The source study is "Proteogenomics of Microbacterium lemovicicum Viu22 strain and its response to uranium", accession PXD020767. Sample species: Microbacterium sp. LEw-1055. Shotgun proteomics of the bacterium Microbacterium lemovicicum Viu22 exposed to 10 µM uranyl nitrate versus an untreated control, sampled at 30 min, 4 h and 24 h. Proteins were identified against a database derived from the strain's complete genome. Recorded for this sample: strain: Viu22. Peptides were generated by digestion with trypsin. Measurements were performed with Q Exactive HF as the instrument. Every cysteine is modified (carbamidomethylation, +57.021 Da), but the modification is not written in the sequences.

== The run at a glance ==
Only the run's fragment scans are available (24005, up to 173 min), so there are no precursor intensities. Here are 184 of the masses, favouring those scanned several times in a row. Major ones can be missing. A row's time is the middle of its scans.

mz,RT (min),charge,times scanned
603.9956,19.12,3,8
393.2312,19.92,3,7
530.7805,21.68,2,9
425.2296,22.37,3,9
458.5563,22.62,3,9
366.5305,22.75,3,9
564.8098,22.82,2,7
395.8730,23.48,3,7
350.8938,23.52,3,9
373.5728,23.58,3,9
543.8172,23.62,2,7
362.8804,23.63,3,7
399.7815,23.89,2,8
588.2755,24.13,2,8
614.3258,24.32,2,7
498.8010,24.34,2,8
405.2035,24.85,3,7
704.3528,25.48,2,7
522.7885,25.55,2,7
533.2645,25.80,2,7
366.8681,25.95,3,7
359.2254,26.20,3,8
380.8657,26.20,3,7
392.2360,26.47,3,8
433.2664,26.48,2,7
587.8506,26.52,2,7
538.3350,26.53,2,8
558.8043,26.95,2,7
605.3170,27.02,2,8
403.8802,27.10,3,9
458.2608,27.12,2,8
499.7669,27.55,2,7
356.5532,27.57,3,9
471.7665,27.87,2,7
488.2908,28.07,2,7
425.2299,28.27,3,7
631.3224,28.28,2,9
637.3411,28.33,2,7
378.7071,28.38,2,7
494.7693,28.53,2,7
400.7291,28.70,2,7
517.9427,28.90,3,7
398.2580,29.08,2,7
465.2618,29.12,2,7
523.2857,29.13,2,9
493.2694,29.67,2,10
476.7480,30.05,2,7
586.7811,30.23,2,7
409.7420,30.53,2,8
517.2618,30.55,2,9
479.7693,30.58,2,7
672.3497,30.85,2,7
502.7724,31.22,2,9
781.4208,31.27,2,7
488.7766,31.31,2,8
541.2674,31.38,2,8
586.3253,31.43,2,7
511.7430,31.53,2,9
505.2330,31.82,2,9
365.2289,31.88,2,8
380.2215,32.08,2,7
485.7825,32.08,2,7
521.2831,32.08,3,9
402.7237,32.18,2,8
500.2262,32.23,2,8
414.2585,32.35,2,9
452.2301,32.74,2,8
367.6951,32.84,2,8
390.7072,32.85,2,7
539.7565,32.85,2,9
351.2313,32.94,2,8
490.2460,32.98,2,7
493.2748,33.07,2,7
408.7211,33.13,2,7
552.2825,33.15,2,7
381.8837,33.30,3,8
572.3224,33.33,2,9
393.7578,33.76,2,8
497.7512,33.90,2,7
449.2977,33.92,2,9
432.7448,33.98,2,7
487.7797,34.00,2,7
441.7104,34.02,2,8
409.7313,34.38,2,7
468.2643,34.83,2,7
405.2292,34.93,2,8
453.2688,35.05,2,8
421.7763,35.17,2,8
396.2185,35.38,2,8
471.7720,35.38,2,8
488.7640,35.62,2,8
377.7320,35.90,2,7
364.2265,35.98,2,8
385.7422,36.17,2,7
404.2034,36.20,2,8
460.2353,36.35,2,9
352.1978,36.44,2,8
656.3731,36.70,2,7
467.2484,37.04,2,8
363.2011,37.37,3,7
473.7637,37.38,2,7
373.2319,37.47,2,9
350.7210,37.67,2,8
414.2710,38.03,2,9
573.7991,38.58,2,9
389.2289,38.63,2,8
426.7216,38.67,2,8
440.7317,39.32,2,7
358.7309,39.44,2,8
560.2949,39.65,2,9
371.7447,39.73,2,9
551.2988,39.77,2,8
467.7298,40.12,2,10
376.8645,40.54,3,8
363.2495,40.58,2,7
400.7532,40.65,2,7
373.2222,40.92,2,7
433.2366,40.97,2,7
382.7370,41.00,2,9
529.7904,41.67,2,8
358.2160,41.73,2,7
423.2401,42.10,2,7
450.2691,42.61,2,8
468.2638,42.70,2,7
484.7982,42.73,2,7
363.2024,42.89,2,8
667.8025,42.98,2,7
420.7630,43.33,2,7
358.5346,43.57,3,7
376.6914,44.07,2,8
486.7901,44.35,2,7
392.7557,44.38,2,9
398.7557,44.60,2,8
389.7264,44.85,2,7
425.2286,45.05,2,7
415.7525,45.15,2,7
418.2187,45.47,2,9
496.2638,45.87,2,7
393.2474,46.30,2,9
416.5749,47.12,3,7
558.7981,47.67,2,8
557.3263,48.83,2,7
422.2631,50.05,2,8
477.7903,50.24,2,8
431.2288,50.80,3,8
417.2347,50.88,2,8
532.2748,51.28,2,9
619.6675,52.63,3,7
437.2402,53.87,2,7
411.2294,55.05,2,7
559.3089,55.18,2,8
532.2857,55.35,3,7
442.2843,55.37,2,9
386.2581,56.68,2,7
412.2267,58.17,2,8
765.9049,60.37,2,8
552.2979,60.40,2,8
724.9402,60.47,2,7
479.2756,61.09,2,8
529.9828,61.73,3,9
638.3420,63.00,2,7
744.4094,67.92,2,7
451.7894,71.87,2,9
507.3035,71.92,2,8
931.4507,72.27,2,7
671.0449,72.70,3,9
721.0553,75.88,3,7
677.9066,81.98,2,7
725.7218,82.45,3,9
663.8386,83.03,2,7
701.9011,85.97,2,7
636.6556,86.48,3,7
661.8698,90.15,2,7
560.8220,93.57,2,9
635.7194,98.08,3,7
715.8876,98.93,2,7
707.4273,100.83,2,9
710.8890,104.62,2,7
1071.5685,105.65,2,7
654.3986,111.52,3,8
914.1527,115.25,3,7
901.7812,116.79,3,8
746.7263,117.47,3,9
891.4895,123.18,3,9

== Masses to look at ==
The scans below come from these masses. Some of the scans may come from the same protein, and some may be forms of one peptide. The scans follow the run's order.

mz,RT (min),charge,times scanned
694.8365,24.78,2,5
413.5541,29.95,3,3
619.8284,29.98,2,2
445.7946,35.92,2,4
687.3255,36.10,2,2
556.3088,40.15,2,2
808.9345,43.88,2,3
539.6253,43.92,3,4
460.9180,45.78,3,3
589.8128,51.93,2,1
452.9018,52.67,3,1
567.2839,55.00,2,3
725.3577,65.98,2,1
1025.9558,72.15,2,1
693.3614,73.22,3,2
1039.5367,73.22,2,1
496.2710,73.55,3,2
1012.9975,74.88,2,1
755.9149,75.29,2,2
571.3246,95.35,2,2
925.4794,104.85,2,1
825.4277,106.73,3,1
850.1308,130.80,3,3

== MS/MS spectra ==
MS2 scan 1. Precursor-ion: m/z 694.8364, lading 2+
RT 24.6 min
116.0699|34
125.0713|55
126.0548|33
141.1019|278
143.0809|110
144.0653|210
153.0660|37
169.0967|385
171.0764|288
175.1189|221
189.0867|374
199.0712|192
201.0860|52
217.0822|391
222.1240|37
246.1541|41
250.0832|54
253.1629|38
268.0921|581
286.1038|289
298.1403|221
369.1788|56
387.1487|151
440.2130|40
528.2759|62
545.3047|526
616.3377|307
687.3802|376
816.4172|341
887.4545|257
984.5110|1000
Proposed peptide: DTSTPAEAAPTTAR
Probability correct: 0.99
Interpreted peaks: 175.1189 y1 | 246.1541 y2 | 545.3047 y5 | 616.3377 y6 | 687.3802 y7 | 816.4172 y8 | 887.4545 y9 | 984.5110 y10 | 217.0822 b2 | 528.2759 y5-NH3 | 199.0712 b2-H2O | 286.1038 b3-H2O | 387.1487 b4-H2O | 189.0867 a2 | 141.1019 int(PA-CO) | 143.0809 int(AA) | 169.0967 int(PA) | 201.0860 int(AE) | 298.1403 int(PAE) | 369.1788 int(PAEA) | 440.2130 int(PAEAA)

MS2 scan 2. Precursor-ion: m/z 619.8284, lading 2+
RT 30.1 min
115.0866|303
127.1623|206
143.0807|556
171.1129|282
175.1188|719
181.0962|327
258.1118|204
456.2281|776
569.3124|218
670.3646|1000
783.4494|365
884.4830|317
Proposed peptide: AADPTLTIGSHR
Probability correct: 0.99
Interpreted peaks: 175.1188 y1 | 456.2281 y4 | 569.3124 y5 | 670.3646 y6 | 783.4494 y7 | 884.4830 y8 | 143.0807 b2 | 258.1118 b3 | 115.0866 a2 | 171.1129 int(IG)

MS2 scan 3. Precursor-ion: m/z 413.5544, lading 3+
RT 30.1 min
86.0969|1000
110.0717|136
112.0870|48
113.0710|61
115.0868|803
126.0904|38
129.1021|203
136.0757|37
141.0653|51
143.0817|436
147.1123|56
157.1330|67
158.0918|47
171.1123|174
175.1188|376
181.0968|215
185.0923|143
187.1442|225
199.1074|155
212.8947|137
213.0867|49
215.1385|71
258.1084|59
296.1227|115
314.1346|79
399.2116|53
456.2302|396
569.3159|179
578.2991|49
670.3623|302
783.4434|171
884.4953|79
The same neutral mass as scan 2, at another charge and at about the same time. Shared peaks include that scan's b2, b3, y1, y4, y5, y6, y7 and y8.
Proposed peptide: AADPTLTIGSHR
Probability correct: 0.99
Interpreted peaks: 175.1188 y1 | 399.2116 y3 | 456.2302 y4 | 569.3159 y5 | 670.3623 y6 | 783.4434 y7 | 884.4953 y8 | 143.0817 b2 | 258.1084 b3 | 158.0918 y1-NH3 | 115.0868 a2 | 171.1123 int(IG) | 181.0968 int(PT-H2O) | 185.0923 int(DP-CO) | 187.1442 int(TL-CO) | 199.1074 int(PT) | 213.0867 int(DP) | 215.1385 int(TL) | 296.1227 int(DPT-H2O) | 314.1346 int(DPT) | 86.0969 imm. L/I | 110.0717 imm. H | 112.0870 imm. R-NH3

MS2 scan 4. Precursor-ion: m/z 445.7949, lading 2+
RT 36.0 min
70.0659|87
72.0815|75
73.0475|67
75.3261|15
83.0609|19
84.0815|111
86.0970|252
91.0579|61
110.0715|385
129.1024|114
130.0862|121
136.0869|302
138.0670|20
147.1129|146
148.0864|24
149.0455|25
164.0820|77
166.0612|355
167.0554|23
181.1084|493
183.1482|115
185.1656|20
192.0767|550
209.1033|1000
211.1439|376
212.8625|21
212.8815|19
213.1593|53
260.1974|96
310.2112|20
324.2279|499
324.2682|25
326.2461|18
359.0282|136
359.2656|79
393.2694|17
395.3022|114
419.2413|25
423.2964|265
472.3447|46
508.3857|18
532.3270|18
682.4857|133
Proposed peptide: AHPLLVIK
Probability correct: 0.99
Interpreted peaks: 147.1129 y1 | 260.1974 y2 | 359.2656 y3 | 472.3447 y4 | 682.4857 y6 | 209.1033 b2 | 419.2413 b4 | 532.3270 b5 | 129.1024 y1-H2O | 130.0862 y1-NH3 | 181.1084 a2 | 183.1482 int(PL-CO) | 185.1656 int(LV-CO) | 211.1439 int(PL) | 213.1593 int(LV) | 324.2279 int(PLL) | 326.2461 int(LLV) | 423.2964 int(PLLV) | 70.0659 imm. P | 72.0815 imm. V | 84.0815 imm. K-NH3 | 86.0970 imm. L/I | 110.0715 imm. H

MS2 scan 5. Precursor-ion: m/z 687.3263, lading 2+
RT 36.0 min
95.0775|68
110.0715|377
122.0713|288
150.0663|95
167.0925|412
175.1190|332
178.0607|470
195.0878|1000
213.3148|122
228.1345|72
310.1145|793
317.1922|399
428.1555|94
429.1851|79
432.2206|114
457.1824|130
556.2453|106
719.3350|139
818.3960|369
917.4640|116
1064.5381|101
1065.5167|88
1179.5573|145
Proposed peptide: GHDFVVTADDAAR
Probability correct: 0.99
Interpreted peaks: 175.1190 y1 | 317.1922 y3 | 432.2206 y4 | 719.3350 y7 | 818.3960 y8 | 917.4640 y9 | 1064.5381 y10 | 1179.5573 y11 | 195.0878 b2 | 310.1145 b3 | 457.1824 b4 | 556.2453 b5 | 167.0925 a2 | 429.1851 a4 | 110.0715 imm. H

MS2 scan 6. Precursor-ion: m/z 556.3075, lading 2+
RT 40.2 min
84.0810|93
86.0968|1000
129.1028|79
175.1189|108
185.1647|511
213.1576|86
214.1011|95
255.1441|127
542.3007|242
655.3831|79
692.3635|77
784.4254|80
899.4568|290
Proposed peptide: VIDELAAQPR
Probability correct: 0.99
Interpreted peaks: 175.1189 y1 | 542.3007 y5 | 655.3831 y6 | 784.4254 y7 | 899.4568 y8 | 213.1576 b2 | 255.1441 y2-NH3 | 185.1647 a2 | 86.0968 imm. L/I

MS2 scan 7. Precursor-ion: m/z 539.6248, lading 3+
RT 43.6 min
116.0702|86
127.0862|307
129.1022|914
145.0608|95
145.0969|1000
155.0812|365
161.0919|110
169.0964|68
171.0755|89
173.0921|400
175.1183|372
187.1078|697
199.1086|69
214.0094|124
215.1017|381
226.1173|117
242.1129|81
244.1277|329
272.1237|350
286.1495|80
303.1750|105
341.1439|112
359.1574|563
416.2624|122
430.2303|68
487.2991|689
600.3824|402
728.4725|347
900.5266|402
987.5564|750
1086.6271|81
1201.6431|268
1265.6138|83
Proposed peptide: ATSGVDVSGDKIALQR
Probability correct: 0.99
Interpreted peaks: 175.1183 y1 | 303.1750 y2 | 416.2624 y3 | 487.2991 y4 | 600.3824 y5 | 728.4725 y6 | 900.5266 y8 | 987.5564 y9 | 1086.6271 y10 | 1201.6431 y11 | 173.0921 b2 | 286.1495 y2-NH3 | 155.0812 b2-H2O | 242.1129 b3-H2O | 145.0969 a2 | 145.0608 int(SG) | 169.0964 int(VS-H2O) | 187.1078 int(VS) | 215.1017 int(VD) | 244.1277 int(DK) | 272.1237 int(GVD) | 359.1574 int(SGVD)

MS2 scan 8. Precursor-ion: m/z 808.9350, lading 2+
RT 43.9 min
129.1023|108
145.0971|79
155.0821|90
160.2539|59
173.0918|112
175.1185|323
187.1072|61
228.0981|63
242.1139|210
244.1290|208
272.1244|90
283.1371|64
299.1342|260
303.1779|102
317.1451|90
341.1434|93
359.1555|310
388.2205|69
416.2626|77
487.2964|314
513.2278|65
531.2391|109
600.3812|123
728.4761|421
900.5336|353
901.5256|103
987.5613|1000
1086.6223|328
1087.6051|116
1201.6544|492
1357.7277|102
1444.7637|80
The same neutral mass as scan 7, at another charge and at about the same time. Shared peaks include that scan's y3, y4, y5, y6, y8, y9, y10 and y11.
Proposed peptide: ATSGVDVSGDKIALQR
Probability correct: 0.99
Interpreted peaks: 175.1185 y1 | 303.1779 y2 | 416.2626 y3 | 487.2964 y4 | 600.3812 y5 | 728.4761 y6 | 900.5336 y8 | 987.5613 y9 | 1086.6223 y10 | 1201.6544 y11 | 1357.7277 y13 | 1444.7637 y14 | 173.0918 b2 | 317.1451 b4 | 531.2391 b6 | 155.0821 b2-H2O | 242.1139 b3-H2O | 299.1342 b4-H2O | 513.2278 b6-H2O | 145.0971 a2 | 187.1072 int(VS) | 244.1290 int(DK) | 272.1244 int(GVD) | 359.1555 int(SGVD)

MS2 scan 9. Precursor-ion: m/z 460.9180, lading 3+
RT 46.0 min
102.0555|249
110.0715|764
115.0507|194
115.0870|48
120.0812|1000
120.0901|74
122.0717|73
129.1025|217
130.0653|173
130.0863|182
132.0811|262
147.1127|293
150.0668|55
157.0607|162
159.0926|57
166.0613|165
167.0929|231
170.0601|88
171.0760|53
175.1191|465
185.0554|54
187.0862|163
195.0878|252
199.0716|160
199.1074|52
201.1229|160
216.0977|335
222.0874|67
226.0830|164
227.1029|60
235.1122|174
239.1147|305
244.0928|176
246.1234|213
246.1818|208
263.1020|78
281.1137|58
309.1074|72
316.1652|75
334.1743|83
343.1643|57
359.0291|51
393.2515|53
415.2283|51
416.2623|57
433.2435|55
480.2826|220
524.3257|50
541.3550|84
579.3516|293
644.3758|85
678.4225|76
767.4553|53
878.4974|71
Proposed peptide: THFDIPEPIRR
Probability correct: 0.90
Interpreted peaks: 175.1191 y1 | 541.3550 y4 | 767.4553 y6 | 239.1147 b2 | 524.3257 y4-NH3 | 102.0555 imm. E | 110.0715 imm. H | 120.0812 imm. F
Probable second peptide in the scan: NEVVSFVK, charge 2, m/z 461.26; its peaks: 147.1127 y1 | 244.0928 b2 | 246.1818 y2 | 393.2515 y3 | 480.2826 y4 | 579.3516 y5 | 678.4225 y6

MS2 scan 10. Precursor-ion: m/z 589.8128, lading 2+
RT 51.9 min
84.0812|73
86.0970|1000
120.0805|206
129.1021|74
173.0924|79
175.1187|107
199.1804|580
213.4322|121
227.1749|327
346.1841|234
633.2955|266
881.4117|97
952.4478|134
Proposed peptide: LLATFATDNGR
Probability correct: 0.99
Interpreted peaks: 175.1187 y1 | 346.1841 y3 | 633.2955 y6 | 881.4117 y8 | 952.4478 y9 | 227.1749 b2 | 199.1804 a2 | 173.0924 int(AT) | 86.0970 imm. L/I | 120.0805 imm. F

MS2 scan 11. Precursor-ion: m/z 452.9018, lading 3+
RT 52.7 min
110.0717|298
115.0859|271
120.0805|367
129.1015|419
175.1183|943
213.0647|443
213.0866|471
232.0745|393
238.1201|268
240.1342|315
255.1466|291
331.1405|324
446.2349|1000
Proposed peptide: ACVILPDAASSPR
Probability correct: 0.90
Interpreted peaks: 175.1183 y1 | 446.2349 y4 | 232.0745 b2 | 331.1405 b3 | 255.1466 y2-NH3 | 213.0866 int(PD)

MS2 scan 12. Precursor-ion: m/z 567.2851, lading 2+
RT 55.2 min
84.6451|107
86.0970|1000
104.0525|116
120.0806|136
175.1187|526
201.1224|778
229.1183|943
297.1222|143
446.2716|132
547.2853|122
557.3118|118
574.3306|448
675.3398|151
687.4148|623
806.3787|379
Proposed peptide: DLVMQTVGDR
Probability correct: 0.99
Interpreted peaks: 175.1187 y1 | 547.2853 y5 | 675.3398 y6 | 806.3787 y7 | 229.1183 b2 | 201.1224 a2 | 86.0970 imm. L/I | 104.0525 imm. M

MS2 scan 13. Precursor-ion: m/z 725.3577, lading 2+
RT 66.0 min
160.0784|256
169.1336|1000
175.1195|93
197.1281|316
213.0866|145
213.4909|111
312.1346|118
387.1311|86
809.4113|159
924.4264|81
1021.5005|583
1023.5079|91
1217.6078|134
Proposed peptide: MTPVPDLGEATYR
Probability correct: 0.90
Interpreted peaks: 175.1195 y1 | 809.4113 y7 | 924.4264 y8 | 1021.5005 y9 | 1217.6078 y11 | 312.1346 b3-H2O

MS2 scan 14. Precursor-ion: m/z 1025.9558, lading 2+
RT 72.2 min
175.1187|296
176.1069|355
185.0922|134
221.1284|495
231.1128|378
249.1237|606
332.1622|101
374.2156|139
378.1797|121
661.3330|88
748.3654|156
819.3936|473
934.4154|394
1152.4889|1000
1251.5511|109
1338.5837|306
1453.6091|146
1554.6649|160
Proposed peptide: FTFTTDSVSMDASGTEQAR
Probability correct: 0.99
Interpreted peaks: 175.1187 y1 | 374.2156 y3 | 661.3330 y6 | 748.3654 y7 | 819.3936 y8 | 934.4154 y9 | 1152.4889 y11 | 1251.5511 y12 | 1338.5837 y13 | 1453.6091 y14 | 1554.6649 y15 | 249.1237 b2 | 231.1128 b2-H2O | 378.1797 b3-H2O | 221.1284 a2

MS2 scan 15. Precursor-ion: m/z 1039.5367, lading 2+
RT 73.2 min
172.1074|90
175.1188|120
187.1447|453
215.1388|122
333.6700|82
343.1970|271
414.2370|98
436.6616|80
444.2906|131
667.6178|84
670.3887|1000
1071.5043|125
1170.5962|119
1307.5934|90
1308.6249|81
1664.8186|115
Proposed peptide: TIQAPIFHVNGDDPEAVVR
Probability correct: 0.90
Interpreted peaks: 175.1188 y1 | 444.2906 y4 | 670.3887 y6 | 1071.5043 y10 | 215.1388 b2 | 343.1970 b3 | 414.2370 b4 | 187.1447 a2

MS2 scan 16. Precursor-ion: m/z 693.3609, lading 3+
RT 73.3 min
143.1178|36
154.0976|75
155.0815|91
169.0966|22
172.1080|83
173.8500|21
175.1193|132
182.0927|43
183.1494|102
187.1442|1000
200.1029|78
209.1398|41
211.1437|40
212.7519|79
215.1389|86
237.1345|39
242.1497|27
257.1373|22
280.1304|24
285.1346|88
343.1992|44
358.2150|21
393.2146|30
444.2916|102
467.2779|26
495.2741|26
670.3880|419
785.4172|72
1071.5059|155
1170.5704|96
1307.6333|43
Same neutral mass as scan 15, in a different charge state and at about the same time. The peaks in common include scan 15's b2, b3, y1, y4, y6 and y10.
Proposed peptide: TIQAPIFHVNGDDPEAVVR
Probability correct: 0.99
Interpreted peaks: 175.1193 y1 | 444.2916 y4 | 670.3880 y6 | 785.4172 y7 | 393.2146 y7++ | 1071.5059 y10 | 1170.5704 y11 | 1307.6333 y12 | 215.1389 b2 | 343.1992 b3 | 495.2741 b9-H2O++ | 187.1442 a2 | 169.0966 int(AP) | 172.1080 int(QA-CO) | 183.1494 int(PI-CO) | 200.1029 int(QA) | 209.1398 int(HV-CO) | 211.1437 int(PI) | 237.1345 int(HV) | 242.1497 int(IQ) | 257.1373 int(FH-CO) | 285.1346 int(FH) | 358.2150 int(PIF)

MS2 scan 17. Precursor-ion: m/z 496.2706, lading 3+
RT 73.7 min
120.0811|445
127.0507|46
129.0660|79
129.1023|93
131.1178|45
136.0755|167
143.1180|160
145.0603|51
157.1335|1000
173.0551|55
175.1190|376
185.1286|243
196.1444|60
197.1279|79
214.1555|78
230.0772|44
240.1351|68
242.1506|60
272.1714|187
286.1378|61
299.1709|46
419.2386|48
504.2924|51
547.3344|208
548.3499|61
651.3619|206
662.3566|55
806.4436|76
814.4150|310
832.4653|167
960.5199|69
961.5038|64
Proposed peptide: DGLQIQGLDKFPR
Probability correct: 0.99
Interpreted peaks: 175.1190 y1 | 272.1714 y2 | 419.2386 y3 | 547.3344 y4 | 662.3566 y5 | 832.4653 y7 | 960.5199 y8 | 173.0551 b2 | 286.1378 b3 | 145.0603 a2 | 299.1709 int(GLQ) | 120.0811 imm. F

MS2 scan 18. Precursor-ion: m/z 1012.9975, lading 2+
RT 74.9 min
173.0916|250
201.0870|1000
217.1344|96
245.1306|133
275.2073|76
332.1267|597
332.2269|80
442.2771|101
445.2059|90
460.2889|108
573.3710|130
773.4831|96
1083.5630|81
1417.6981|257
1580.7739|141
Proposed peptide: AEMLYDDDADLSIIQGKK
Probability correct: 0.99
Interpreted peaks: 275.2073 y2 | 332.2269 y3 | 460.2889 y4 | 573.3710 y5 | 773.4831 y7 | 1417.6981 y13 | 1580.7739 y14 | 201.0870 b2 | 332.1267 b3 | 445.2059 b4 | 442.2771 y4-H2O | 173.0916 a2 | 217.1344 int(ML-CO) | 245.1306 int(ML)

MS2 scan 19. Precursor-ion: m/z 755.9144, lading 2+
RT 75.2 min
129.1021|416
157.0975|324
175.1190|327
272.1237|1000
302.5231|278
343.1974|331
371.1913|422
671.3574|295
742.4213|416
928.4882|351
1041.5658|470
Proposed peptide: GVDVVLADASPAQLR
Probability correct: 0.99
Interpreted peaks: 175.1190 y1 | 742.4213 y7 | 928.4882 y9 | 1041.5658 y10 | 157.0975 b2 | 272.1237 b3 | 371.1913 b4 | 129.1021 a2 | 343.1974 a4

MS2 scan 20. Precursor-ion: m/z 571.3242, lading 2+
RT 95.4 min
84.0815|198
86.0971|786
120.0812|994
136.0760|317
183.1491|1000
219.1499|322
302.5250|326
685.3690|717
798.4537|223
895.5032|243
Proposed peptide: FVPISFLYR
Probability correct: 0.90
Interpreted peaks: 685.3690 y5 | 798.4537 y6 | 895.5032 y7 | 219.1499 a2 | 86.0971 imm. L/I | 120.0812 imm. F | 136.0760 imm. Y

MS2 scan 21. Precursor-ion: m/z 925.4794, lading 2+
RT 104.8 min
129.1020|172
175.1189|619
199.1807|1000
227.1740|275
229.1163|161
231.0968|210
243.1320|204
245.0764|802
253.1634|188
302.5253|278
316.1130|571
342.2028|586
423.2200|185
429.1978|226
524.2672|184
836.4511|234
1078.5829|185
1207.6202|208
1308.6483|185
Proposed peptide: ILDEATELEAQITEFK
Probability correct: 0.99
Interpreted peaks: 423.2200 y3 | 524.2672 y4 | 836.4511 y7 | 1078.5829 y9 | 1207.6202 y10 | 1308.6483 y11 | 227.1740 b2 | 342.2028 b3 | 129.1020 y1-H2O | 199.1807 a2 | 229.1163 int(LD) | 231.0968 int(TE) | 243.1320 int(EL) | 245.0764 int(DE) | 316.1130 int(DEA) | 429.1978 int(LDEA)

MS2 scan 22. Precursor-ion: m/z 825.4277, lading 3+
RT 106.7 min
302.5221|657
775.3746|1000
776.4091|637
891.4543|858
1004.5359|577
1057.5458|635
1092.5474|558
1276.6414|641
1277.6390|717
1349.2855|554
Proposed peptide: QRFDDLPNVIGQSIDQATSTLR
Probability correct: 0.60
Interpreted peaks: 891.4543 y8 | 1004.5359 y9 | 1276.6414 y12 | 775.3746 b6 | 1277.6390 y12 isotope

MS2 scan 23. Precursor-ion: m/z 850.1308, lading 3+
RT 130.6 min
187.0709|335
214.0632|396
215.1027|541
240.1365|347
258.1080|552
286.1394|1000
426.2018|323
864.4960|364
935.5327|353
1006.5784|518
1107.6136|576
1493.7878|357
Proposed peptide: VDAAASVVASALSDALTAAGVVHTVPR
Probability correct: 0.90
Interpreted peaks: 864.4960 y8 | 935.5327 y9 | 1006.5784 y10 | 1107.6136 y11 | 1493.7878 y15 | 215.1027 b2 | 286.1394 b3 | 187.0709 int(DA) | 258.1080 int(DAA)

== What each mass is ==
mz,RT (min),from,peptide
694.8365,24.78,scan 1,DTSTPAEAAPTTAR
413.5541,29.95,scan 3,AADPTLTIGSHR
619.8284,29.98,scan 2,AADPTLTIGSHR
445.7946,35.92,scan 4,AHPLLVIK
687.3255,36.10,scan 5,GHDFVVTADDAAR
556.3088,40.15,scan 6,VIDELAAQPR
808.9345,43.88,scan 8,ATSGVDVSGDKIALQR
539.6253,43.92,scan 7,ATSGVDVSGDKIALQR
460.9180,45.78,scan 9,THFDIPEPIRR
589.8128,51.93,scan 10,LLATFATDNGR
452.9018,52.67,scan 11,ACVILPDAASSPR
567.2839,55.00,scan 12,DLVMQTVGDR
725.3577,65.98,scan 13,MTPVPDLGEATYR
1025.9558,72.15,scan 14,FTFTTDSVSMDASGTEQAR
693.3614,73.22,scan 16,TIQAPIFHVNGDDPEAVVR
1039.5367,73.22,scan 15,TIQAPIFHVNGDDPEAVVR
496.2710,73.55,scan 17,DGLQIQGLDKFPR
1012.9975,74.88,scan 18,AEMLYDDDADLSIIQGKK
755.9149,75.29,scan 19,GVDVVLADASPAQLR
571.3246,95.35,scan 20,FVPISFLYR
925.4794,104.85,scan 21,ILDEATELEAQITEFK
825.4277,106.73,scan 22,QRFDDLPNVIGQSIDQATSTLR (uncertain)
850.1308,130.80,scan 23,VDAAASVVASALSDALTAAGVVHTVPR